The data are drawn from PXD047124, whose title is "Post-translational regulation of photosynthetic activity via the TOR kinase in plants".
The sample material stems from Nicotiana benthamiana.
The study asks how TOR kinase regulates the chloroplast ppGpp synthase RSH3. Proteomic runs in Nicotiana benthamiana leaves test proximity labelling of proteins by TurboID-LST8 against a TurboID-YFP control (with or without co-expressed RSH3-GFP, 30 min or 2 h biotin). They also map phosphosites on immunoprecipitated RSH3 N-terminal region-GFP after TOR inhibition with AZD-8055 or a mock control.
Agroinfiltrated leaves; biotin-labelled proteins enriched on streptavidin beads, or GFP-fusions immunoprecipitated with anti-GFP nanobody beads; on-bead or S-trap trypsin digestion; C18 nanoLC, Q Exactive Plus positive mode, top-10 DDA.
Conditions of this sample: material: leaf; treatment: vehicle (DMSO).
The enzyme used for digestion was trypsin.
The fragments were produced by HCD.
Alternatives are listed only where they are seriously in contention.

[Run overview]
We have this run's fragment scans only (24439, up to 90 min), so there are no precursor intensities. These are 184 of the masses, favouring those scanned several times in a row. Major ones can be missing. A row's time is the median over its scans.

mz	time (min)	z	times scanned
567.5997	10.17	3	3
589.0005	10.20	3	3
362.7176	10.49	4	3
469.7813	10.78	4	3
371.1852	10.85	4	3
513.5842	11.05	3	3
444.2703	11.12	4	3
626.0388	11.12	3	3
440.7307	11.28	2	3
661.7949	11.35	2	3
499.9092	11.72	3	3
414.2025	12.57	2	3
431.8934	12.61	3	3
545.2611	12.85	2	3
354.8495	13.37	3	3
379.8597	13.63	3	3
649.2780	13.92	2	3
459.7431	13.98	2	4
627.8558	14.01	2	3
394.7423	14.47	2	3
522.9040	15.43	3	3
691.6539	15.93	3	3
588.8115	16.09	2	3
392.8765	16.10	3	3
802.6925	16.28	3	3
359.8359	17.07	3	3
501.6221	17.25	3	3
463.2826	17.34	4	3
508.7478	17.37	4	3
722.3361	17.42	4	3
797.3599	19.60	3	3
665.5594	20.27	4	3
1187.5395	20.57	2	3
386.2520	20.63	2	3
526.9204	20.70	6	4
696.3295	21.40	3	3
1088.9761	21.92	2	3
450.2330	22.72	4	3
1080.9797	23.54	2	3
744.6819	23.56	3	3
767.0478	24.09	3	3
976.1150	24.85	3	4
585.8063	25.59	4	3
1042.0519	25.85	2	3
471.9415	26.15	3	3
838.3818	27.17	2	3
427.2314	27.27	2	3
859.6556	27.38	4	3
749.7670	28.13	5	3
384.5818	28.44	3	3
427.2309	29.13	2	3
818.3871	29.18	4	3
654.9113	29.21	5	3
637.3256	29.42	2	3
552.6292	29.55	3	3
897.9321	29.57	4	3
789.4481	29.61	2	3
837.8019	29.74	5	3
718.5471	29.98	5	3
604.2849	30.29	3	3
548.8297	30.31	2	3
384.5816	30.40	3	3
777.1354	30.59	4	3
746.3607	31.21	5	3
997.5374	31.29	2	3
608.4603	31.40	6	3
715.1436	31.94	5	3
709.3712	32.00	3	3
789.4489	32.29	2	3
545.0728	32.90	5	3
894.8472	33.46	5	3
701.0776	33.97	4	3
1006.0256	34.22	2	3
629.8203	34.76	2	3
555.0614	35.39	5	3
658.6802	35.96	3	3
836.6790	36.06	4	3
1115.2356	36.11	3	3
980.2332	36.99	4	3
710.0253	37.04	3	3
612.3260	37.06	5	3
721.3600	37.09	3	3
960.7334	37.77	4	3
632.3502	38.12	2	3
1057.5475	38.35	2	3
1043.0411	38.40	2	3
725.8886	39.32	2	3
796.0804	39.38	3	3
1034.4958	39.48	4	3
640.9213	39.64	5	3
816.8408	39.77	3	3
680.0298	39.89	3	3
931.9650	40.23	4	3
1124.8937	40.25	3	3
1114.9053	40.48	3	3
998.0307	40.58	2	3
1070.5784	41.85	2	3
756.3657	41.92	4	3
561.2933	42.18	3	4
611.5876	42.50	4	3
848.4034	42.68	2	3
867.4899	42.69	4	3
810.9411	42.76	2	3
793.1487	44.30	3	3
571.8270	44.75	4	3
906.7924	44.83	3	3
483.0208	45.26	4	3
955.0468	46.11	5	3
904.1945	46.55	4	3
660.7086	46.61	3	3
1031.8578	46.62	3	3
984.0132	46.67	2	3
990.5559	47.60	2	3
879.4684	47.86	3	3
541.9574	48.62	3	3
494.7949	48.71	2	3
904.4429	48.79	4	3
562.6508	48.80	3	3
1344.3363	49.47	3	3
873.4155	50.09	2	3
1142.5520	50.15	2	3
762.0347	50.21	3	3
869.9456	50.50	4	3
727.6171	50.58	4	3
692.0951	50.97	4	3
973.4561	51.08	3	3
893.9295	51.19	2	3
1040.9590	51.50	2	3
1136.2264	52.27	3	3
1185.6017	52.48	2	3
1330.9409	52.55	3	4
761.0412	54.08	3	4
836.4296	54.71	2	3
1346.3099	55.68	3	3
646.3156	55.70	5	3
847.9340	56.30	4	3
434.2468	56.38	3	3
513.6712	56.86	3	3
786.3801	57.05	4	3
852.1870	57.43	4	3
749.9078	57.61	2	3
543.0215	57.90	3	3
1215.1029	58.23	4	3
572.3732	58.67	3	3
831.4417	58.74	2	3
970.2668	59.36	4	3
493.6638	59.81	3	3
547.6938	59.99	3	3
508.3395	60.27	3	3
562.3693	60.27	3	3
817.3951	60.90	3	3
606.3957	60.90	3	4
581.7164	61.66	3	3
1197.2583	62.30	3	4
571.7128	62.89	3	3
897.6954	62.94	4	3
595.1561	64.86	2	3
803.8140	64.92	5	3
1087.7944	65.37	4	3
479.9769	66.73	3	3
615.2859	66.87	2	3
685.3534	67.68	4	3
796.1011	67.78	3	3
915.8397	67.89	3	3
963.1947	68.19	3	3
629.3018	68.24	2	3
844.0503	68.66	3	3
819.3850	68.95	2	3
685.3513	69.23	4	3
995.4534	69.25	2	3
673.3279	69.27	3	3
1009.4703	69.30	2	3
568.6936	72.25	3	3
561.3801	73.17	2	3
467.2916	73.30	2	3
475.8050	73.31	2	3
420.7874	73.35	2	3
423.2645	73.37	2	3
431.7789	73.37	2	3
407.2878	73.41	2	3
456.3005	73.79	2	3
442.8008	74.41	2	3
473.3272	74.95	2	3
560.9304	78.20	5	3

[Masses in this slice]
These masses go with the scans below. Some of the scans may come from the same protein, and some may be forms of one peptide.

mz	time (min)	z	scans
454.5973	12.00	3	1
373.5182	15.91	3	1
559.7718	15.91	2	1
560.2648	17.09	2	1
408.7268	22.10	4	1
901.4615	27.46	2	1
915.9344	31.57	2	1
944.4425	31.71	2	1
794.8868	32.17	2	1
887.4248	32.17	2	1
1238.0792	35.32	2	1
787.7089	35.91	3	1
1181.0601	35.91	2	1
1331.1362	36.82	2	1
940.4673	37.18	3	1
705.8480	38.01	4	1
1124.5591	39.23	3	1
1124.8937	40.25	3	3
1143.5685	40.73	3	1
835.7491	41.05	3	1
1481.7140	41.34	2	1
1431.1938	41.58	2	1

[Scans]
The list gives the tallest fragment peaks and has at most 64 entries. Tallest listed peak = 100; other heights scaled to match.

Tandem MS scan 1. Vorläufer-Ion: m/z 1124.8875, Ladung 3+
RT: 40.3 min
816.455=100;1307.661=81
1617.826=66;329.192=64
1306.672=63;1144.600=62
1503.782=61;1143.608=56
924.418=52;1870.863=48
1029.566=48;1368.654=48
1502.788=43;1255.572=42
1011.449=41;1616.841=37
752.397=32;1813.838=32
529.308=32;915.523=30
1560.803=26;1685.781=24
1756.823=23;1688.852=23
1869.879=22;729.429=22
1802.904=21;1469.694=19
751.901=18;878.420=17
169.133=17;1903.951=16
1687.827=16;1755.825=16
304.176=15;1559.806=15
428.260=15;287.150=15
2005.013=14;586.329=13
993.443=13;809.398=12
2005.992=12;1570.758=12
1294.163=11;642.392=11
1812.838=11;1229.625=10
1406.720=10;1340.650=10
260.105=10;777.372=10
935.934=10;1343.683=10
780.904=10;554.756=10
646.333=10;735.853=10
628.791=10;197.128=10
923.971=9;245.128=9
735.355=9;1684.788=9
Marked peaks: 329.192 y3 | 428.260 y4 | 529.308 y5 | 642.392 y6 | 729.429 y7 | 816.455 y8 | 915.523 y9 | 1029.566 y10 | 1144.600 y11 | 1307.661 y12 | 1406.720 y13 | 1503.782 y14 | 752.397 y14++ | 1560.803 y15 | 780.904 y15++ | 1617.826 y16 | 1688.852 y17 | 1802.904 y18 | 1903.951 y19 | 2005.013 y20 | 304.176 b2 | 646.333 b6 | 809.398 b7 | 924.418 b8 | 1011.449 b9 | 554.756 b10++ | 1255.572 b11 | 1368.654 b12 | 1469.694 b13 | 735.355 b13++ | 1570.758 b14 | 1684.788 b15 | 1755.825 b16 | 878.420 b16++ | 1812.838 b17 | 1869.879 b18 | 287.150 b2-NH3 | 993.443 b9-H2O | 777.372 b14-NH3++ | 169.133 int PV-CO | 197.128 int PV | 245.128 int PF | 735.853 b13++ iso1 | 1756.823 b16 iso1
Best hit: FRPSSAYDSPFLTTNAGGPVYN(+0.98)NVSSLTVGPR
Assignment confidence: likely
Close rivals: FRPSSAYDSPFLTTN(+0.98)AGGPVYNNVSSLTVGPR (unlikely)

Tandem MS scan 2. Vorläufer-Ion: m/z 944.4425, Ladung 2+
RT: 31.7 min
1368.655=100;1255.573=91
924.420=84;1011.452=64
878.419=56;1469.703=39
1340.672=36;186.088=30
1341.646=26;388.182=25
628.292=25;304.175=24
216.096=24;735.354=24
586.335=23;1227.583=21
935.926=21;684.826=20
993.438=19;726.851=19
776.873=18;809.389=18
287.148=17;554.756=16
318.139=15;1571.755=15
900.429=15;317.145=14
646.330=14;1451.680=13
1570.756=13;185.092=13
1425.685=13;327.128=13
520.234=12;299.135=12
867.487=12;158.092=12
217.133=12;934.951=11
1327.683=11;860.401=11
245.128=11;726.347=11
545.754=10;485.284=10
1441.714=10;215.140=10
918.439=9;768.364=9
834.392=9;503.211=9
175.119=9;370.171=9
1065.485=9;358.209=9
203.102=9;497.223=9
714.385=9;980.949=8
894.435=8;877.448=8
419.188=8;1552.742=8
Marked peaks: 318.139 y4 | 419.188 y5 | 520.234 y6 | 877.448 y9 | 304.175 b2 | 646.330 b6 | 809.389 b7 | 924.420 b8 | 1011.452 b9 | 554.756 b10++ | 1255.573 b11 | 628.292 b11++ | 1368.655 b12 | 684.826 b12++ | 1469.703 b13 | 735.354 b13++ | 1570.756 b14 | 878.419 b16++ | 186.088 y3-H2O | 503.211 y6-NH3 | 287.148 b2-NH3 | 993.438 b9-H2O | 497.223 b9-H2O++ | 545.754 b10-H2O++ | 1451.680 b13-H2O | 726.347 b13-H2O++ | 1552.742 b14-H2O | 776.873 b14-H2O++ | 834.392 b15-NH3++ | 1227.583 a11 | 1441.714 a13 | 935.926 precursor-NH3++ | 185.092 int PS | 203.102 int TT | 215.140 int LT | 216.096 int TN | 217.133 int PF-CO | 245.128 int PF | 299.135 int TTN-H2O | 317.145 int TTN | 358.209 int PFL | 388.182 int TTNA | 1571.755 b14 iso1
Best hit: FRPSSAYDSPFLTTNAGG
Assignment confidence: confident

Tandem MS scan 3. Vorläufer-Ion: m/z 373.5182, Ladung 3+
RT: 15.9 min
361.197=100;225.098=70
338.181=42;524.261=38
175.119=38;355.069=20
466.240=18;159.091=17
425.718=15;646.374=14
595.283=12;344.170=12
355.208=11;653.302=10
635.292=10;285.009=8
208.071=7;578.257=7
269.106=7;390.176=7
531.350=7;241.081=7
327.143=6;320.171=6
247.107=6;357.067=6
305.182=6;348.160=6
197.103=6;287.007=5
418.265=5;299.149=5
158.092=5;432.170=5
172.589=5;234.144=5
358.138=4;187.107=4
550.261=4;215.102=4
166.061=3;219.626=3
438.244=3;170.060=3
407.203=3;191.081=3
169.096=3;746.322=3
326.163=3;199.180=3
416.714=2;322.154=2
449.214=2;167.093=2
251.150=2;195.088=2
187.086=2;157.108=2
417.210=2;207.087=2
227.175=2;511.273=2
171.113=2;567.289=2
Marked peaks: 175.119 y1 | 361.197 y2 | 524.261 y3 | 653.302 y4 | 225.098 b2 | 338.181 b3 | 466.240 b4 | 595.283 b5 | 157.108 y1-H2O | 158.092 y1-NH3 | 344.170 y2-NH3 | 172.589 y2-NH3++ | 635.292 y4-H2O | 207.087 b2-H2O | 320.171 b3-H2O | 449.214 b4-NH3 | 578.257 b5-NH3 | 197.103 a2 | 438.244 a4 | 567.289 a5 | 251.150 int HI | 159.091 imm. W
Best hit: SHIQEYWR
Assignment confidence: confident

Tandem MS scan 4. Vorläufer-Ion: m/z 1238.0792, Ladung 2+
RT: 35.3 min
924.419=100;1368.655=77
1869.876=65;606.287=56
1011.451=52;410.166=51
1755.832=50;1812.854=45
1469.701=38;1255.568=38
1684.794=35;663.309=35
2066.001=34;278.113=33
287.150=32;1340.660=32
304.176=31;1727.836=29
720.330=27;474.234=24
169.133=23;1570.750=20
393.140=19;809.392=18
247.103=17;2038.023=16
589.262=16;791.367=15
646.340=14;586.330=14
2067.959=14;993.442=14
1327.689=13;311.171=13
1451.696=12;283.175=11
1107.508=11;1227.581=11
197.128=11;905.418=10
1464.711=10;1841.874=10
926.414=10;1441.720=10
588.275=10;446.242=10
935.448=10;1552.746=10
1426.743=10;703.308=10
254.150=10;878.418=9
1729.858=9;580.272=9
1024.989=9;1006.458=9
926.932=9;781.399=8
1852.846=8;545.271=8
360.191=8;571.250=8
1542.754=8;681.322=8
Compared with scan 2, this peptide measures about 587.27 Da heavier. Recurring here: scan 2's b7, b8, b9, b11, b12, b13, b14 and b16++. Moved by the same mass: scan 2's y4 to 905.418 (y9 here), y5 to 1006.458 (y10 here), y6 to 1107.508 (y11 here), y9 to 1464.711 (y14 here).
Marked peaks: 247.103 y2 | 410.166 y3 | 606.287 y5 | 663.309 y6 | 720.330 y7 | 791.367 y8 | 905.418 y9 | 1006.458 y10 | 1107.508 y11 | 1464.711 y14 | 304.176 b2 | 809.392 b7 | 924.419 b8 | 1011.451 b9 | 1255.568 b11 | 1368.655 b12 | 1469.701 b13 | 1570.750 b14 | 1684.794 b15 | 1755.832 b16 | 878.418 b16++ | 1812.854 b17 | 1869.876 b18 | 935.448 b18++ | 2066.001 b20 | 393.140 y3-NH3 | 589.262 y5-NH3 | 703.308 y7-NH3 | 287.150 b2-NH3 | 993.442 b9-H2O | 1451.696 b13-H2O | 1552.746 b14-H2O | 1852.846 b18-NH3 | 926.932 b18-NH3++ | 1024.989 b20-NH3++ | 781.399 a7 | 1227.581 a11 | 1340.660 a12 | 1542.754 a14 | 1727.836 a16 | 1841.874 a18 | 169.133 int PV-CO | 197.128 int PV | 254.150 int GPV | 278.113 int YN | 311.171 int GGPV | 360.191 int PVY | 474.234 int PVYN
Best hit: FRPSSAYDSPFLTTNAGGPVYNN
Assignment confidence: confident

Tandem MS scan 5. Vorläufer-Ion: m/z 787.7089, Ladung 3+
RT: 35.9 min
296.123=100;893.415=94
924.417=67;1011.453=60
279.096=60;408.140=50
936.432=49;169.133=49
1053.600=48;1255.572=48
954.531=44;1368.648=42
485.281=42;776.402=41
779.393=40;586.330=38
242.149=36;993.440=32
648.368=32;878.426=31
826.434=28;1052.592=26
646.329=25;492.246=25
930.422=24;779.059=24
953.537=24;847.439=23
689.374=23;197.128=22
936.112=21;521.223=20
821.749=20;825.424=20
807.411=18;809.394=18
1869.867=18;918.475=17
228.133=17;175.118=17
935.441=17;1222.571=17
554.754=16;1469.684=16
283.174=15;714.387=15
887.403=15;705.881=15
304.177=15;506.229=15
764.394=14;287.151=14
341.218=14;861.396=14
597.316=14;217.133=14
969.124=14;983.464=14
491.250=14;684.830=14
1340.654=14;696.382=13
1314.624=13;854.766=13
Relative to scan 4, the neutral mass is about 114.04 Da lighter. The peaks in common include that scan's b8, b9, b11, b12, b13, b16++, b18 and b18++. Shifted by that mass: that scan's y3 to 296.123 (y2 here), y5 to 492.246 (y4 here).
Marked peaks: 296.123 y2 | 492.246 y4 | 304.177 b2 | 646.329 b6 | 809.394 b7 | 924.417 b8 | 1011.453 b9 | 506.229 b9++ | 554.754 b10++ | 1255.572 b11 | 1368.648 b12 | 684.830 b12++ | 1469.684 b13 | 878.426 b16++ | 1869.867 b18 | 935.441 b18++ | 279.096 y2-NH3 | 287.151 b2-NH3 | 993.440 b9-H2O | 1340.654 a12
Best hit: FRPSSAYDSPFLTTNAGGPVYN
Assignment confidence: confident

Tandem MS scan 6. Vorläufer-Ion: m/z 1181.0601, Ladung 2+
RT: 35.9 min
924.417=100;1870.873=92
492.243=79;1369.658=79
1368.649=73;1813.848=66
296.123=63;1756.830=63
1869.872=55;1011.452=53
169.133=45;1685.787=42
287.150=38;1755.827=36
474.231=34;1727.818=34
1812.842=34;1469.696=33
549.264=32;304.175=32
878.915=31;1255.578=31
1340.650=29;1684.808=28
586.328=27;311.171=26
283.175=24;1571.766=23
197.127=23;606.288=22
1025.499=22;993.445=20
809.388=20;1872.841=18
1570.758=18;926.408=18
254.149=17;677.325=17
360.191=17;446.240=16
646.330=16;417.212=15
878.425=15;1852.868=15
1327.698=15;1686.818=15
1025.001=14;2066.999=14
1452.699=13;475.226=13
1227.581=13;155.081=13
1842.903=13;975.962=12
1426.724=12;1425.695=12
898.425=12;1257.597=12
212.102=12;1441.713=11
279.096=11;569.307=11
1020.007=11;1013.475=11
Same neutral mass as scan 5, in a different charge state and at about the same time. The peaks in common include scan 5's b9, b11, b12, b13, b16++, b18, y2 and y4.
Marked peaks: 296.123 y2 | 492.243 y4 | 549.264 y5 | 606.288 y6 | 677.325 y7 | 993.445 y10 | 304.175 b2 | 646.330 b6 | 809.388 b7 | 924.417 b8 | 1011.452 b9 | 1255.578 b11 | 1368.649 b12 | 1469.696 b13 | 1570.758 b14 | 1684.808 b15 | 1755.827 b16 | 878.425 b16++ | 1812.842 b17 | 1869.872 b18 | 279.096 y2-NH3 | 474.231 y4-H2O | 475.226 y4-NH3 | 287.150 b2-NH3 | 1452.699 b13-NH3 | 898.425 b17-NH3++ | 1852.868 b18-NH3 | 1025.001 b20-NH3++ | 1227.581 a11 | 1340.650 a12 | 1441.713 a13 | 155.081 int GP | 169.133 int PV-CO | 197.127 int PV | 212.102 int GGP | 254.149 int GPV | 311.171 int GGPV | 360.191 int PVY | 417.212 int GPVY | 1025.499 b20-NH3++ iso1 | 1369.658 b12 iso1 | 1571.766 b14 iso1 | 1756.830 b16 iso1 | 1813.848 b17 iso1 | 1870.873 b18 iso1
Best hit: FRPSSAYDSPFLTTNAGGPVYN
Assignment confidence: confident

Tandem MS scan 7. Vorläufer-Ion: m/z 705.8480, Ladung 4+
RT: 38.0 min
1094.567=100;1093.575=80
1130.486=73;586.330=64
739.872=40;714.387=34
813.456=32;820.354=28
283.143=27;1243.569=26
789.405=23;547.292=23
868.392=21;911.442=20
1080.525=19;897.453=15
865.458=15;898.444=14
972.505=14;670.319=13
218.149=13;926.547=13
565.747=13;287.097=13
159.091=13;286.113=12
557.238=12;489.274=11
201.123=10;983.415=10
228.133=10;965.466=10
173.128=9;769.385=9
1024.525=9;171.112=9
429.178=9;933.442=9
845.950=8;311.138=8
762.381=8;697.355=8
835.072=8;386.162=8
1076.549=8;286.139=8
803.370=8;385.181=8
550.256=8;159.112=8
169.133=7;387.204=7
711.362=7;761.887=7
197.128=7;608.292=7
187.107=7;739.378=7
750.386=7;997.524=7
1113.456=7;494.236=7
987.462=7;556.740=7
Marked peaks: 218.149 y2 | 489.274 y4 | 750.386 y6 | 897.453 y7 | 1093.575 y9 | 547.292 y9++ | 711.362 y12++ | 739.872 y13++ | 789.405 y14++ | 845.950 y15++ | 311.138 b2 | 868.392 b7 | 1130.486 b9 | 565.747 b9++ | 1243.569 b10 | 201.123 y2-NH3 | 1076.549 y9-NH3 | 1113.456 b9-NH3 | 556.740 b9-H2O++ | 557.238 b9-NH3++ | 283.143 a2 | 169.133 int VP-CO | 197.128 int VP | 287.097 int GN(+0.98)N | 550.256 int YTRE
Best hit: FYTREGNFDLVGN(+0.98)NVPVFFNRDAK
Assignment confidence: possible
Close rivals: FYTREGNFDLVGNN(+0.98)VPVFFNRDAK (possible)

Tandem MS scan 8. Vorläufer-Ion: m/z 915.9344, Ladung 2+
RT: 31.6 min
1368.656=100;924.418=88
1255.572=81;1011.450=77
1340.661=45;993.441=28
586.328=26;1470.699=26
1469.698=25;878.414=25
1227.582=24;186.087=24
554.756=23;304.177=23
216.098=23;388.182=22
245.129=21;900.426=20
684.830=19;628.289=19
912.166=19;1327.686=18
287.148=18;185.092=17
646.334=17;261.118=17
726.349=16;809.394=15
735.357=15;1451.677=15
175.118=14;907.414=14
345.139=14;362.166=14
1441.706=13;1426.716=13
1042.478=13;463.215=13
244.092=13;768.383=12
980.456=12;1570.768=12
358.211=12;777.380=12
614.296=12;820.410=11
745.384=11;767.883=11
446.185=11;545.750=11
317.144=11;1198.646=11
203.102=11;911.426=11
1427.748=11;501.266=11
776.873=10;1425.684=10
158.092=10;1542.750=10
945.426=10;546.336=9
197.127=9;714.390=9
Compared with scan 2, the neutral mass is about 57.02 Da lighter. Recurring here: that scan's b11, b11++, b12, b12++, b13, b13++, b14 and b16++. Moved by the same mass: scan 2's y4 to 261.118 (y3 here), y5 to 362.166 (y4 here), y6 to 463.215 (y5 here).
Marked peaks: 261.118 y3 | 362.166 y4 | 463.215 y5 | 820.410 y8 | 304.177 b2 | 646.334 b6 | 809.394 b7 | 924.418 b8 | 1011.450 b9 | 554.756 b10++ | 1255.572 b11 | 628.289 b11++ | 1368.656 b12 | 684.830 b12++ | 1469.698 b13 | 735.357 b13++ | 1570.768 b14 | 878.414 b16++ | 244.092 y3-NH3 | 345.139 y4-NH3 | 446.185 y5-NH3 | 287.148 b2-NH3 | 993.441 b9-H2O | 545.750 b10-H2O++ | 1451.677 b13-H2O | 726.349 b13-H2O++ | 776.873 b14-H2O++ | 1227.582 a11 | 1340.661 a12 | 1441.706 a13 | 1542.750 a14 | 907.414 precursor-NH3++ | 158.092 int NA-CO | 185.092 int PS | 186.087 int NA | 203.102 int TT | 216.098 int TN | 245.129 int PF | 317.144 int TTN | 358.211 int PFL | 388.182 int TTNA | 777.380 b14-H2O++ iso1 | 1470.699 b13 iso1
Best hit: FRPSSAYDSPFLTTNAG
Assignment confidence: confident

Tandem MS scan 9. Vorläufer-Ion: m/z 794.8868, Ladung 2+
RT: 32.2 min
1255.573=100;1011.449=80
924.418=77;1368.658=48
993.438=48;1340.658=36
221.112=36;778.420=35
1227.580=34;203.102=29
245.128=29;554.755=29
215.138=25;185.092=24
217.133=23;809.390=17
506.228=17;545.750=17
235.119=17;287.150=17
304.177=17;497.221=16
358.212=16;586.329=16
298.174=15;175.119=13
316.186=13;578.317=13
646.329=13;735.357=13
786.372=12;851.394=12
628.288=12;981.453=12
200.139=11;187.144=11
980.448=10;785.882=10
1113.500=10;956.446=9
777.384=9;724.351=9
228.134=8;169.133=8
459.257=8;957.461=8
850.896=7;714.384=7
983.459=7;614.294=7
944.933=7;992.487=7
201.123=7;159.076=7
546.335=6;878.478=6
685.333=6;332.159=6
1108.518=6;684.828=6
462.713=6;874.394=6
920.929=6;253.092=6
Relative to scan 8, this peptide measures about 242.10 Da lighter. Shared peaks include scan 8's b8, b9, b10++, b11, b11++, b12, b12++ and b13++. Shifted by that mass: scan 8's y5 to 221.112 (y2 here), y8 to 578.317 (y5 here).
Marked peaks: 221.112 y2 | 578.317 y5 | 304.177 b2 | 646.329 b6 | 809.390 b7 | 924.418 b8 | 462.713 b8++ | 1011.449 b9 | 506.228 b9++ | 554.755 b10++ | 1255.573 b11 | 628.288 b11++ | 1368.658 b12 | 684.828 b12++ | 735.357 b13++ | 203.102 y2-H2O | 316.186 y3-H2O | 287.150 b2-NH3 | 993.438 b9-H2O | 497.221 b9-H2O++ | 545.750 b10-H2O++ | 983.459 a9 | 1227.580 a11 | 1340.658 a12 | 785.882 precursor-H2O++ | 786.372 precursor-NH3++ | 159.076 int SA | 185.092 int PS | 187.144 int LT-CO | 215.138 int LT | 217.133 int PF-CO | 245.128 int PF | 332.159 int SPF | 358.212 int PFL | 459.257 int PFLT | 685.333 b12++ iso1
Best hit: FRPSSAYDSPFLTT
Assignment confidence: confident

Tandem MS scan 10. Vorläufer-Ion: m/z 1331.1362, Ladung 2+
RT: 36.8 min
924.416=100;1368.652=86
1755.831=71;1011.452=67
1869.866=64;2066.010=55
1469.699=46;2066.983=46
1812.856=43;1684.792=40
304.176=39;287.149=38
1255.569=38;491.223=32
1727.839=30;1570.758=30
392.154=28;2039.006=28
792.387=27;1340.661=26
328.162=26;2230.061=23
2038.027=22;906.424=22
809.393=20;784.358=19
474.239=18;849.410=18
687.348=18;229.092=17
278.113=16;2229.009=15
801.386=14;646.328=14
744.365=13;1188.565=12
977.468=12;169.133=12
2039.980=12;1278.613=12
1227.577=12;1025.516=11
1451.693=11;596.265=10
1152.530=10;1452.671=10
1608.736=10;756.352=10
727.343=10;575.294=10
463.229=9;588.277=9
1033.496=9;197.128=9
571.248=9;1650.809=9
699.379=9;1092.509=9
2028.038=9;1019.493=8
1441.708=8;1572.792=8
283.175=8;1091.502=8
Against scan 4, this peptide measures about 186.11 Da heavier. The peaks in common include scan 4's b12, b13, b14, b15, b16, b17, b18 and b20. Moved by the same mass: that scan's y5 to 792.387 (y7 here), y6 to 849.410 (y8 here), y7 to 906.424 (y9 here), y8 to 977.468 (y10 here), y14 to 1650.809 (y16 here).
Marked peaks: 596.265 y5 | 792.387 y7 | 849.410 y8 | 906.424 y9 | 977.468 y10 | 1091.502 y11 | 1650.809 y16 | 304.176 b2 | 575.294 b5 | 646.328 b6 | 809.393 b7 | 924.416 b8 | 1011.452 b9 | 1255.569 b11 | 1368.652 b12 | 1469.699 b13 | 1570.758 b14 | 1684.792 b15 | 1755.831 b16 | 1812.856 b17 | 1869.866 b18 | 2066.010 b20 | 1033.496 b20++ | 1278.613 b24++ | 287.149 b2-NH3 | 1451.693 b13-H2O | 1452.671 b13-NH3 | 1227.577 a11 | 1340.661 a12 | 1441.708 a13 | 1727.839 a16 | 169.133 int PV-CO | 197.128 int PV | 229.092 int NN | 278.113 int YN | 328.162 int NNV | 392.154 int YNN | 491.223 int VYNN | 588.277 int PVYNN | 687.348 int PVYNNV | 1092.509 y11 iso1
Best hit: FRPSSAYDSPFLTTNAGGPVYNNVS
Assignment confidence: confident

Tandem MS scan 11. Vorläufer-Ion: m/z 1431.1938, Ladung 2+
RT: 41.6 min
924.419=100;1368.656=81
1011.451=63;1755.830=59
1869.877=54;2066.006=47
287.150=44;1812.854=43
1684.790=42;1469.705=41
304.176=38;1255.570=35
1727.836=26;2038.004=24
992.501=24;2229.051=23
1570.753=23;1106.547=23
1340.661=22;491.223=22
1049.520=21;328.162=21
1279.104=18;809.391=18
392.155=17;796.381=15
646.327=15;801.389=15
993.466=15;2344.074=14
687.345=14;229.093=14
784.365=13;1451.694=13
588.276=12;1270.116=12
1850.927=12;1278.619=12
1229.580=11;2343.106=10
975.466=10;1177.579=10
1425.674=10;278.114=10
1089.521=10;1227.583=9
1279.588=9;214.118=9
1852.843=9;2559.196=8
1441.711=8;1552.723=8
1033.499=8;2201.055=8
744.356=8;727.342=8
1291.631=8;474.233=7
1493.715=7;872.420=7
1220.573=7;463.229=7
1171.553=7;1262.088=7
Compared with scan 10, this peptide measures about 200.12 Da heavier. The peaks in common include scan 10's b14, b15, b16, b17, b18, b20, b20++ and b24++. Moved by the same mass: scan 10's y5 to 796.381 (y7 here), y7 to 992.501 (y9 here), y8 to 1049.520 (y10 here), y9 to 1106.547 (y11 here), y10 to 1177.579 (y12 here).
Marked peaks: 796.381 y7 | 992.501 y9 | 1049.520 y10 | 1106.547 y11 | 1177.579 y12 | 1291.631 y13 | 1493.715 y15 | 1850.927 y18 | 304.176 b2 | 646.327 b6 | 809.391 b7 | 924.419 b8 | 1011.451 b9 | 1255.570 b11 | 1368.656 b12 | 1469.705 b13 | 1570.753 b14 | 1684.790 b15 | 1755.830 b16 | 1812.854 b17 | 1869.877 b18 | 2066.006 b20 | 1033.499 b20++ | 2229.051 b21 | 2343.106 b22 | 1278.619 b24++ | 975.466 y9-NH3 | 1089.521 y11-NH3 | 287.150 b2-NH3 | 1451.694 b13-H2O | 1552.723 b14-H2O | 1852.843 b18-NH3 | 1220.573 b23-NH3++ | 1227.583 a11 | 1340.661 a12 | 1441.711 a13 | 1727.836 a16 | 2038.004 a20 | 2201.055 a21 | 214.118 int NV | 229.093 int NN | 278.114 int YN | 328.162 int NNV | 392.155 int YNN | 474.233 int PVYN | 491.223 int VYNN | 588.276 int PVYNN | 687.345 int PVYNNV
Best hit: FRPSSAYDSPFLTTNAGGPVYNNVSSL
Assignment confidence: confident

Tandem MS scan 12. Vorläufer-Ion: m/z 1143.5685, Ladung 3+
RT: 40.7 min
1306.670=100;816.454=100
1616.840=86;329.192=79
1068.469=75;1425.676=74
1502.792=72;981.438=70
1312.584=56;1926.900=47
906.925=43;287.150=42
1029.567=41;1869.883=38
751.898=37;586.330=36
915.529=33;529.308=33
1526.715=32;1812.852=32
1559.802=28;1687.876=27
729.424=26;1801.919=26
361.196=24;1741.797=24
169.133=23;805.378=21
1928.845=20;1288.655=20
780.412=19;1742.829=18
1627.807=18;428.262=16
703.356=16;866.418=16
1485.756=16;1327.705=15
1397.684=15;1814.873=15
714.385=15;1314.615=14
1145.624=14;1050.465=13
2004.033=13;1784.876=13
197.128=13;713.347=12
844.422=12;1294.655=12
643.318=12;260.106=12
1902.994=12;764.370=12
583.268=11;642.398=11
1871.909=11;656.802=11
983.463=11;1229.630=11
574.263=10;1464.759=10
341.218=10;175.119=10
Marked peaks: 175.119 y1 | 329.192 y3 | 428.262 y4 | 529.308 y5 | 642.398 y6 | 729.424 y7 | 816.454 y8 | 915.529 y9 | 1029.567 y10 | 1306.670 y12 | 1502.792 y14 | 751.898 y14++ | 1559.802 y15 | 780.412 y15++ | 1616.840 y16 | 1687.876 y17 | 1801.919 y18 | 1902.994 y19 | 2004.033 y20 | 361.196 b2 | 703.356 b6 | 866.418 b7 | 981.438 b8 | 1068.469 b9 | 583.268 b10++ | 1312.584 b11 | 656.802 b11++ | 1425.676 b12 | 713.347 b12++ | 1526.715 b13 | 1741.797 b15 | 1812.852 b16 | 906.925 b16++ | 1869.883 b17 | 1926.900 b18 | 1288.655 y12-H2O | 1485.756 y14-NH3 | 1784.876 y18-NH3 | 1050.465 b9-H2O | 574.263 b10-H2O++ | 805.378 b14-H2O++ | 1397.684 a12 | 169.133 int PV-CO | 197.128 int PV
Best hit: (+57.02)-FRPSSAYDSPFLTTNAGGPVYNNVSSLTVGPR
Assignment confidence: possible

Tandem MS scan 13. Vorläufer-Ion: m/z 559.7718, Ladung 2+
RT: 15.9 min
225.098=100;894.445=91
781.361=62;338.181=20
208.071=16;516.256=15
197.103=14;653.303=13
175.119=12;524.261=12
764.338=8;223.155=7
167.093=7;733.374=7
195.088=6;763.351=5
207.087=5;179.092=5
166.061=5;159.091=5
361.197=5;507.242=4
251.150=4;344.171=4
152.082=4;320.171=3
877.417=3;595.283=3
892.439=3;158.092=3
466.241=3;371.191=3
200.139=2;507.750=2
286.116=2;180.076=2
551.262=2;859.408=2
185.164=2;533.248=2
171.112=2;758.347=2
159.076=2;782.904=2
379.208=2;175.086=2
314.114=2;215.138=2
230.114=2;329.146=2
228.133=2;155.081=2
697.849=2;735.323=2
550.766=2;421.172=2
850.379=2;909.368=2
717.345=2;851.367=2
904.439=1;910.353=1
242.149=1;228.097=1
The same neutral mass as scan 3, at another charge and at about the same time. The peaks in common include that scan's b2, b3, b4, b5, y1, y2, y3 and y4.
Marked peaks: 175.119 y1 | 361.197 y2 | 524.261 y3 | 653.303 y4 | 781.361 y5 | 894.445 y6 | 516.256 y7++ | 225.098 b2 | 338.181 b3 | 466.241 b4 | 595.283 b5 | 758.347 b6 | 158.092 y1-NH3 | 344.171 y2-NH3 | 763.351 y5-H2O | 764.338 y5-NH3 | 877.417 y6-NH3 | 207.087 b2-H2O | 320.171 b3-H2O | 197.103 a2 | 550.766 precursor-H2O++ | 551.262 precursor-NH3++ | 223.155 int HI-CO | 242.149 int IQ | 251.150 int HI | 371.191 int IQE | 379.208 int HIQ | 421.172 int QEY | 159.091 imm. W
Best hit: SHIQEYWR
Assignment confidence: confident

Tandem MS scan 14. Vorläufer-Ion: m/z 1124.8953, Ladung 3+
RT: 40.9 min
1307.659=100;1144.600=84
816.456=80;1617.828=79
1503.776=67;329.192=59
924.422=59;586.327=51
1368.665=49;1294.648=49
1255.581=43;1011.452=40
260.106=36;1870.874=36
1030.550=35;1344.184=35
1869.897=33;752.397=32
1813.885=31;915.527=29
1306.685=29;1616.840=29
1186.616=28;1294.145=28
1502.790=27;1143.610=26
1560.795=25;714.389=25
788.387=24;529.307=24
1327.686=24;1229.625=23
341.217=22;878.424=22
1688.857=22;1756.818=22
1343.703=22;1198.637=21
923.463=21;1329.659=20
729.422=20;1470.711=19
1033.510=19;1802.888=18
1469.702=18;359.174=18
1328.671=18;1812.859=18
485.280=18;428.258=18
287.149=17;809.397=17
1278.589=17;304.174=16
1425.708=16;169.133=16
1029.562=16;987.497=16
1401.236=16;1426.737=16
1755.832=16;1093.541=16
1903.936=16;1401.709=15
Against scan 11, this peptide measures about 511.29 Da heavier. The peaks in common include that scan's b9, b11, b12, b13, b16, b17, b18 and b20++. Moved by the same mass: scan 11's y7 to 1307.659 (y12 here), y9 to 1503.776 (y14 here), y10 to 1560.795 (y15 here), y11 to 1617.828 (y16 here), y12 to 1688.857 (y17 here).
Marked peaks: 329.192 y3 | 428.258 y4 | 529.307 y5 | 729.422 y7 | 816.456 y8 | 915.527 y9 | 1030.550 y10 | 1144.600 y11 | 1307.659 y12 | 1503.776 y14 | 752.397 y14++ | 1560.795 y15 | 1617.828 y16 | 1688.857 y17 | 1802.888 y18 | 1903.936 y19 | 304.174 b2 | 809.397 b7 | 924.422 b8 | 1011.452 b9 | 1255.581 b11 | 1368.665 b12 | 1469.702 b13 | 1755.832 b16 | 878.424 b16++ | 1812.859 b17 | 1869.897 b18 | 1033.510 b20++ | 287.149 b2-NH3 | 1470.711 b13 iso1
Best hit: FRPSSAYDSPFLTTNAGGPVYNN(+0.98)VSSLTVGPR
Assignment confidence: possible
Close rivals: FRPSSAYDSPFLTTNAGGPVYN(+0.98)NVSSLTVGPR (unlikely)

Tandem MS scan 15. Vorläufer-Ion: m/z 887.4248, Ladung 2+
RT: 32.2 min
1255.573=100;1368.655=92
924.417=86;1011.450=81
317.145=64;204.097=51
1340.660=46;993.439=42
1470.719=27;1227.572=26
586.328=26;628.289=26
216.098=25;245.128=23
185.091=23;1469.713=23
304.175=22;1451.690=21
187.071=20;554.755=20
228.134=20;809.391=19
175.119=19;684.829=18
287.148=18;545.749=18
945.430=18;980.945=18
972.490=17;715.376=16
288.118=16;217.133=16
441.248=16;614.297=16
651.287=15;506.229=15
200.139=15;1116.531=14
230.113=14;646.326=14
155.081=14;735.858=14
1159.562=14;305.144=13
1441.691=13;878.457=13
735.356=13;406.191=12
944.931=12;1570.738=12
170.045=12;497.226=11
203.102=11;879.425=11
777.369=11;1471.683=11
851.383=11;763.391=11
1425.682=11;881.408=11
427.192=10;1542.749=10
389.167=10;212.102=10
Compared with scan 8, this peptide measures about 57.02 Da lighter. Shared peaks include scan 8's b10++, b11, b11++, b12, b12++, b13, b13++ and b14. Shifted by that mass: scan 8's y3 to 204.097 (y2 here), y4 to 305.144 (y3 here), y5 to 406.191 (y4 here), y8 to 763.391 (y7 here).
Marked peaks: 204.097 y2 | 305.144 y3 | 406.191 y4 | 763.391 y7 | 304.175 b2 | 646.326 b6 | 809.391 b7 | 924.417 b8 | 1011.450 b9 | 506.229 b9++ | 554.755 b10++ | 1255.573 b11 | 628.289 b11++ | 1368.655 b12 | 684.829 b12++ | 1469.713 b13 | 735.356 b13++ | 1570.738 b14 | 187.071 y2-NH3 | 288.118 y3-NH3 | 389.167 y4-NH3 | 287.148 b2-NH3 | 993.439 b9-H2O | 497.226 b9-H2O++ | 545.749 b10-H2O++ | 1451.690 b13-H2O | 777.369 b14-NH3++ | 1227.572 a11 | 1340.660 a12 | 1542.749 a14 | 185.091 int PS | 203.102 int TT | 216.098 int TN | 217.133 int PF-CO | 245.128 int PF | 317.145 int TTN | 735.858 b13++ iso1 | 1470.719 b13 iso1
Best hit: FRPSSAYDSPFLTTNA
Assignment confidence: confident

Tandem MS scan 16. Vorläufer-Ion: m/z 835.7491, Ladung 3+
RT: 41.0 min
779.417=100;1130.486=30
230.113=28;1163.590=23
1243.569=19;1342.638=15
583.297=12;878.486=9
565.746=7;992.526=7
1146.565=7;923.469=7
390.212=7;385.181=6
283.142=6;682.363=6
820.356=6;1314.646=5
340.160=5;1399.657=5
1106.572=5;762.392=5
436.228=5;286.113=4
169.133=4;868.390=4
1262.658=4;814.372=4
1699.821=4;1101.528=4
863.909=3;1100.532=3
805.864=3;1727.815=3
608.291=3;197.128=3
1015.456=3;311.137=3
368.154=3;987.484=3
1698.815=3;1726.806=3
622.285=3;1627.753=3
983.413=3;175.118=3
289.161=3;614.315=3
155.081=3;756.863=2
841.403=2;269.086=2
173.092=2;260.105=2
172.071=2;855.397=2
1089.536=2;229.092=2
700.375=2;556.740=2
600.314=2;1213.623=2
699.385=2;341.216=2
Marked peaks: 175.118 y1 | 289.161 y2 | 436.228 y3 | 583.297 y4 | 682.363 y5 | 779.417 y6 | 390.212 y6++ | 878.486 y7 | 992.526 y8 | 1106.572 y9 | 1163.590 y10 | 1262.658 y11 | 311.137 b2 | 868.390 b7 | 1015.456 b8 | 1130.486 b9 | 565.746 b9++ | 1243.569 b10 | 622.285 b10++ | 1342.638 b11 | 1399.657 b12 | 1627.753 b14 | 814.372 b14++ | 1726.806 b15 | 863.909 b15++ | 762.392 y6-NH3 | 1089.536 y9-NH3 | 1146.565 y10-NH3 | 340.160 b5-H2O++ | 556.740 b9-H2O++ | 805.864 b14-NH3++ | 855.397 b15-NH3++ | 1100.532 b19-NH3++ | 283.142 a2 | 1314.646 a11 | 1698.815 a15 | 169.133 int VP-CO | 172.071 int GN | 197.128 int VP | 229.092 int NN | 286.113 int GNN | 385.181 int VGNN | 1699.821 a15 iso1 | 1727.815 b15 iso1
Best hit: FYTREGNFDLVGNNVPVFFNR
Assignment confidence: confident

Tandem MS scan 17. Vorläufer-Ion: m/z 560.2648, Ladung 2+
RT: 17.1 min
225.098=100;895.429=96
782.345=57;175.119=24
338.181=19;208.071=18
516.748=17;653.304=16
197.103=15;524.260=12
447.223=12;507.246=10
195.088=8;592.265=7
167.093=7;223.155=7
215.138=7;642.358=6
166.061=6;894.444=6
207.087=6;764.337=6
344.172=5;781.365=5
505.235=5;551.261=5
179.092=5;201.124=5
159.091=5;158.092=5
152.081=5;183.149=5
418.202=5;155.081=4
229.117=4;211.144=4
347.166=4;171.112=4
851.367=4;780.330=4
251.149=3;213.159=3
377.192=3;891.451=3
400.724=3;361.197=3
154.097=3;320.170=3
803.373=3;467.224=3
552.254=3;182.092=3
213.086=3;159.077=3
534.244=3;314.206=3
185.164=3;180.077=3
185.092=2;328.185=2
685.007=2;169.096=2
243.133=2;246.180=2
Compared with scan 3, the neutral mass is about 0.98 Da heavier. Shared peaks include that scan's b2, b3, y1, y2, y3 and y4. Shifted by that mass: that scan's b4 to 467.224.
Marked peaks: 175.119 y1 | 361.197 y2 | 524.260 y3 | 653.304 y4 | 782.345 y5 | 895.429 y6 | 516.748 y7++ | 225.098 b2 | 338.181 b3 | 467.224 b4 | 158.092 y1-NH3 | 344.172 y2-NH3 | 764.337 y5-H2O | 207.087 b2-H2O | 320.170 b3-H2O | 197.103 a2 | 551.261 precursor-H2O++ | 215.138 int IQ(+0.98)-CO | 223.155 int HI-CO | 243.133 int IQ(+0.98) | 251.149 int HI | 159.091 imm. W
Best hit: SHIQ(+0.98)EYWR
Assignment confidence: confident

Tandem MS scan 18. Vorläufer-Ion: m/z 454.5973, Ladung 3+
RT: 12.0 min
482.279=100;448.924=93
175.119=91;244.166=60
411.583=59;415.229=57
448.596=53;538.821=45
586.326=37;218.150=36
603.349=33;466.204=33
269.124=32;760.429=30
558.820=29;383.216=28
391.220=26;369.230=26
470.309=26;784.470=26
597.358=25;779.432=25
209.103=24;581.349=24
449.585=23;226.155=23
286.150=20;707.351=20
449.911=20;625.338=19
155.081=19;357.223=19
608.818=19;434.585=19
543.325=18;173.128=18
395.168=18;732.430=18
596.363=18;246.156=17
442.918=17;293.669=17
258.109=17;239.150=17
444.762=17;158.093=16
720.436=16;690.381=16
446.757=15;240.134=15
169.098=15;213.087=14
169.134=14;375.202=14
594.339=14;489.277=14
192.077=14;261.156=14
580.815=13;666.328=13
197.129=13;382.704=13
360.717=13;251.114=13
Marked peaks: 175.119 y1 | 246.156 y2 | 383.216 y3 | 482.279 y4 | 581.349 y5 | 369.230 y6++ | 538.821 y9++ | 411.583 y10+++ | 286.150 b2 | 625.338 b5 | 391.220 b6++ | 558.820 b9++ | 594.339 b10++ | 158.093 y1-NH3 | 720.436 y6-NH3 | 360.717 y6-NH3++ | 269.124 b2-NH3 | 240.134 b4-NH3++ | 382.704 b6-NH3++ | 448.596 precursor-H2O+++ | 448.924 precursor-NH3+++ | 209.103 int HA
Best hit: ERIPERVVHAR
Assignment confidence: confident

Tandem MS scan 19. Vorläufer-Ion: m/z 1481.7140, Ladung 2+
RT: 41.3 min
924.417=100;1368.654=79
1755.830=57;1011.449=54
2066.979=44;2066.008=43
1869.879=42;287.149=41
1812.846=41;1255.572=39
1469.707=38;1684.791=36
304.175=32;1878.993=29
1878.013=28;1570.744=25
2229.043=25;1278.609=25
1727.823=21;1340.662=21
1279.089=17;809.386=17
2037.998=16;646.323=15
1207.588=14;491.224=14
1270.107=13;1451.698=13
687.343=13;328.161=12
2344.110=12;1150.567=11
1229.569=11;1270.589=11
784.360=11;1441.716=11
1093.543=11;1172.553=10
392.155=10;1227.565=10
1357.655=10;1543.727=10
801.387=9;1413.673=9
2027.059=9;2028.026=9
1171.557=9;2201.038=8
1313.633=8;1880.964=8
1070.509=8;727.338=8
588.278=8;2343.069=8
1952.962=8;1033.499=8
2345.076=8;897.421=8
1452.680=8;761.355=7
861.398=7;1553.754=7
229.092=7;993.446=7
Relative to scan 11, the neutral mass is about 101.04 Da heavier. Shared peaks include scan 11's b15, b16, b17, b18, b20, b20++, b21 and b22. Moved by the same mass: that scan's y7 to 897.421 (y8 here), y9 to 1093.543 (y10 here), y10 to 1150.567 (y11 here), y11 to 1207.588 (y12 here), y12 to 1278.609 (y13 here).
Marked peaks: 897.421 y8 | 1093.543 y10 | 1150.567 y11 | 1207.588 y12 | 1278.609 y13 | 304.175 b2 | 646.323 b6 | 809.386 b7 | 924.417 b8 | 1011.449 b9 | 1255.572 b11 | 1368.654 b12 | 1469.707 b13 | 1570.744 b14 | 1684.791 b15 | 1755.830 b16 | 1812.846 b17 | 1869.879 b18 | 2066.008 b20 | 1033.499 b20++ | 2229.043 b21 | 2343.069 b22 | 287.149 b2-NH3 | 993.446 b9-H2O | 1451.698 b13-H2O | 1452.680 b13-NH3 | 1270.107 b24-NH3++ | 1413.673 b27-NH3++ | 1227.565 a11 | 1340.662 a12 | 1727.823 a16 | 2037.998 a20 | 229.092 int NN | 328.161 int NNV | 392.155 int YNN | 491.224 int VYNN | 588.278 int PVYNN | 687.343 int PVYNNV
Best hit: FRPSSAYDSPFLTTNAGGPVYNNVSSLT
Assignment confidence: confident

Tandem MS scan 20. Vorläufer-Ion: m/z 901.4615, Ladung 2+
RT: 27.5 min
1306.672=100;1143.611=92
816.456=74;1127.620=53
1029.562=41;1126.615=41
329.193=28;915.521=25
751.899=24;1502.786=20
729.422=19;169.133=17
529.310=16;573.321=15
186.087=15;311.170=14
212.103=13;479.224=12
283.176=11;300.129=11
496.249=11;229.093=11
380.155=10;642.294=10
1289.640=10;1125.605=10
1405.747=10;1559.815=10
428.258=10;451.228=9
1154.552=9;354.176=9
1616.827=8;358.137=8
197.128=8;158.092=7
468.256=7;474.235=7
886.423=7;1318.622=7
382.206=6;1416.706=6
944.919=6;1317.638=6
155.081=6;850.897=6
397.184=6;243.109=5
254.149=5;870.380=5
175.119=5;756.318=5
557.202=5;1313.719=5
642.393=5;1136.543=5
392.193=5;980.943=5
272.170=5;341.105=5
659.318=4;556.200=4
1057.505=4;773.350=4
Marked peaks: 175.119 y1 | 272.170 y2 | 329.193 y3 | 428.258 y4 | 529.310 y5 | 642.393 y6 | 729.422 y7 | 816.456 y8 | 915.521 y9 | 1029.562 y10 | 1143.611 y11 | 1306.672 y12 | 1405.747 y13 | 1502.786 y14 | 751.899 y14++ | 1559.815 y15 | 1616.827 y16 | 186.087 b2 | 243.109 b3 | 300.129 b4 | 397.184 b5 | 496.249 b6 | 659.318 b7 | 773.350 b8 | 1125.605 y11-H2O | 1289.640 y12-NH3 | 380.155 b5-NH3 | 479.224 b6-NH3 | 642.294 b7-NH3 | 756.318 b8-NH3 | 870.380 b9-NH3 | 158.092 a2 | 468.256 a6 | 155.081 int GP | 169.133 int PV-CO | 197.128 int PV | 212.103 int GGP | 229.093 int NN | 254.149 int GPV | 311.170 int GGPV | 474.235 int PVYN
Best hit: NAGGPVYNNVSSLTVGPR
Assignment confidence: confident

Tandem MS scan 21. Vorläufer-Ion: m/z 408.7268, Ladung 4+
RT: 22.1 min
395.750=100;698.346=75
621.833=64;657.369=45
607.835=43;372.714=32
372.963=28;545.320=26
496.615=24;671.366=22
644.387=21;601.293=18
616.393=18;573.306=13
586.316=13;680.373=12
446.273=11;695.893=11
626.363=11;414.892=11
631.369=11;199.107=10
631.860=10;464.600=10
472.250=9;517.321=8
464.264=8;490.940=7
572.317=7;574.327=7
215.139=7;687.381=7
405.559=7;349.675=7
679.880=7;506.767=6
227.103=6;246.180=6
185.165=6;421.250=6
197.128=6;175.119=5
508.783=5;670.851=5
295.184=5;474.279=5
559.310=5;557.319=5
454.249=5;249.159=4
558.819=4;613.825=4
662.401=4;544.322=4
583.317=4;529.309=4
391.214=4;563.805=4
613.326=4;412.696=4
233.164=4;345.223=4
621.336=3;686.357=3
Marked peaks: no ion series assigned
Best hit: unidentified

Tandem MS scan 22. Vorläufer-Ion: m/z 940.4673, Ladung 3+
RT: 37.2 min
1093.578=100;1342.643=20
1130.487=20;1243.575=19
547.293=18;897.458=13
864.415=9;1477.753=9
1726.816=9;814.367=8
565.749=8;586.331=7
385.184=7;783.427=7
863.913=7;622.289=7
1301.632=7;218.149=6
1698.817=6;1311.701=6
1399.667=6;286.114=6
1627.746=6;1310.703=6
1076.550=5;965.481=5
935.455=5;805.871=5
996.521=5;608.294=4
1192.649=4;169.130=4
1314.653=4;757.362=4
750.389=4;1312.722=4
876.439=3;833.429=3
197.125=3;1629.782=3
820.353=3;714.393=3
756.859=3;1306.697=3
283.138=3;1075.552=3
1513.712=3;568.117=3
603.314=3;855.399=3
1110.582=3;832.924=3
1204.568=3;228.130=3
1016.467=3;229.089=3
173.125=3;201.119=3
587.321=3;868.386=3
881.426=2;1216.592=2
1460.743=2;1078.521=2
Against scan 16, the neutral mass is about 314.15 Da heavier. The peaks in common include scan 16's b9++, b10, b10++, b11, b12, b14, b15 and b15++. Shifted by that mass: scan 16's y2 to 603.314 (y5 here), y3 to 750.389 (y6 here), y4 to 897.458 (y7 here), y5 to 996.521 (y8 here), y6 to 1093.578 (y9 here).
Marked peaks: 218.149 y2 | 603.314 y5 | 750.389 y6 | 897.458 y7 | 996.521 y8 | 1093.578 y9 | 547.293 y9++ | 1192.649 y10 | 1306.697 y11 | 1477.753 y13 | 868.386 b7 | 1130.487 b9 | 565.749 b9++ | 1243.575 b10 | 622.289 b10++ | 1342.643 b11 | 1399.667 b12 | 1513.712 b13 | 757.362 b13++ | 1627.746 b14 | 1726.816 b15 | 863.913 b15++ | 1301.632 b22++ | 1076.550 y9-NH3 | 1460.743 y13-NH3 | 805.871 b14-NH3++ | 855.399 b15-NH3++ | 1314.653 a11 | 1698.817 a15 | 286.114 int GNN | 385.184 int VGNN | 864.415 b15++ iso1
Best hit: FYTREGNFDLVGNNVPVFFNRDAK
Assignment confidence: confident

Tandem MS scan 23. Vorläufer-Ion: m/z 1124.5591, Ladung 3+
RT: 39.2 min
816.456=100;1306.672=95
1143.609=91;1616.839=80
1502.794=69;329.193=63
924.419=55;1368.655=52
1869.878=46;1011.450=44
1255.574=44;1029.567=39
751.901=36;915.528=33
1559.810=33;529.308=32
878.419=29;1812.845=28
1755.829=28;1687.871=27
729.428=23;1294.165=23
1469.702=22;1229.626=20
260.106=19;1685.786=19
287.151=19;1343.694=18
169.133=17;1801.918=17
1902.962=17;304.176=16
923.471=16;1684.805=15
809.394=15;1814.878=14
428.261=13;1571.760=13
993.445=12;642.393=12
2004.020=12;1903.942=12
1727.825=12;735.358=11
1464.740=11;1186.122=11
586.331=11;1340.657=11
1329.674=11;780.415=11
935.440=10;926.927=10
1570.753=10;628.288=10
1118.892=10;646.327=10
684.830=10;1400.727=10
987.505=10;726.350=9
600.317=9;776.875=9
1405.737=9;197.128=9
Compared with scan 19, the neutral mass is about 409.24 Da heavier. Recurring here: that scan's b11, b12, b13, b14, b15, b16, b17 and b18. Shifted by that mass: that scan's y8 to 1306.672 (y12 here), y10 to 1502.794 (y14 here), y11 to 1559.810 (y15 here), y12 to 1616.839 (y16 here), y13 to 1687.871 (y17 here).
Marked peaks: 329.193 y3 | 428.261 y4 | 529.308 y5 | 642.393 y6 | 729.428 y7 | 816.456 y8 | 915.528 y9 | 1029.567 y10 | 1143.609 y11 | 1306.672 y12 | 1405.737 y13 | 1502.794 y14 | 751.901 y14++ | 1559.810 y15 | 780.415 y15++ | 1616.839 y16 | 1687.871 y17 | 1801.918 y18 | 1902.962 y19 | 2004.020 y20 | 304.176 b2 | 646.327 b6 | 809.394 b7 | 924.419 b8 | 1011.450 b9 | 1255.574 b11 | 628.288 b11++ | 1368.655 b12 | 684.830 b12++ | 1469.702 b13 | 735.358 b13++ | 1570.753 b14 | 1684.805 b15 | 1755.829 b16 | 878.419 b16++ | 1812.845 b17 | 1869.878 b18 | 935.440 b18++ | 287.151 b2-NH3 | 993.445 b9-H2O | 726.350 b13-H2O++ | 776.875 b14-H2O++ | 926.927 b18-NH3++ | 1340.657 a12 | 1727.825 a16 | 1118.892 precursor-NH3+++ | 169.133 int PV-CO | 197.128 int PV | 1571.760 b14 iso1
Best hit: FRPSSAYDSPFLTTNAGGPVYNNVSSLTVGPR
Assignment confidence: confident

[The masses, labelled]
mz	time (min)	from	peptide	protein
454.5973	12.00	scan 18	ERIPERVVHAR	CAT-1
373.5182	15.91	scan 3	SHIQEYWR	a variant or close relative of CAT-1
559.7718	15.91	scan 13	SHIQEYWR	a variant or close relative of CAT-1
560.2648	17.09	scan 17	SHIQ(+0.98)EYWR	a variant or close relative of CAT-1
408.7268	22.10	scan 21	unassigned	-
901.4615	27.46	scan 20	NAGGPVYNNVSSLTVGPR	CAT-1
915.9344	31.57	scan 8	FRPSSAYDSPFLTTNAG	CAT-1
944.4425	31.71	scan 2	FRPSSAYDSPFLTTNAGG	CAT-1
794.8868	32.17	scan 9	FRPSSAYDSPFLTT	CAT-1
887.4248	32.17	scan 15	FRPSSAYDSPFLTTNA	CAT-1
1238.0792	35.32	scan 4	FRPSSAYDSPFLTTNAGGPVYNN	CAT-1
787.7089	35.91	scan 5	FRPSSAYDSPFLTTNAGGPVYN	CAT-1
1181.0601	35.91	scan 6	FRPSSAYDSPFLTTNAGGPVYN	CAT-1
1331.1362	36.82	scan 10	FRPSSAYDSPFLTTNAGGPVYNNVS	CAT-1
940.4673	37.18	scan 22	FYTREGNFDLVGNNVPVFFNRDAK	CAT-1
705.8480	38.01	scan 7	FYTREGNFDLVGN(+0.98)NVPVFFNRDAK (site uncertain)	CAT-1
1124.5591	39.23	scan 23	FRPSSAYDSPFLTTNAGGPVYNNVSSLTVGPR	CAT-1
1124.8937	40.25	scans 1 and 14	FRPSSAYDSPFLTTNAGGPVYN(+0.98)NVSSLTVGPR (uncertain)	CAT-1, if the peptide is right
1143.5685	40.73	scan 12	(+57.02)-FRPSSAYDSPFLTTNAGGPVYNNVSSLTVGPR (uncertain)	CAT-1, if the peptide is right
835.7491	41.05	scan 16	FYTREGNFDLVGNNVPVFFNR	CAT-1
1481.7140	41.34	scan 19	FRPSSAYDSPFLTTNAGGPVYNNVSSLT	CAT-1
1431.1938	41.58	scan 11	FRPSSAYDSPFLTTNAGGPVYNNVSSL	CAT-1

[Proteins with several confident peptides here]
- Scans 2, 3, 4, 5, 6, 7, 8, 9, 10, 11, 13, 14, 15, 16, 17, 18, 19, 20, 22 and 23: 15 peptides of Catalase isozyme 1 (CAT-1, P49319, Nicotiana tabacum) or of its close relatives. Scans 1 and 12 may belong here too.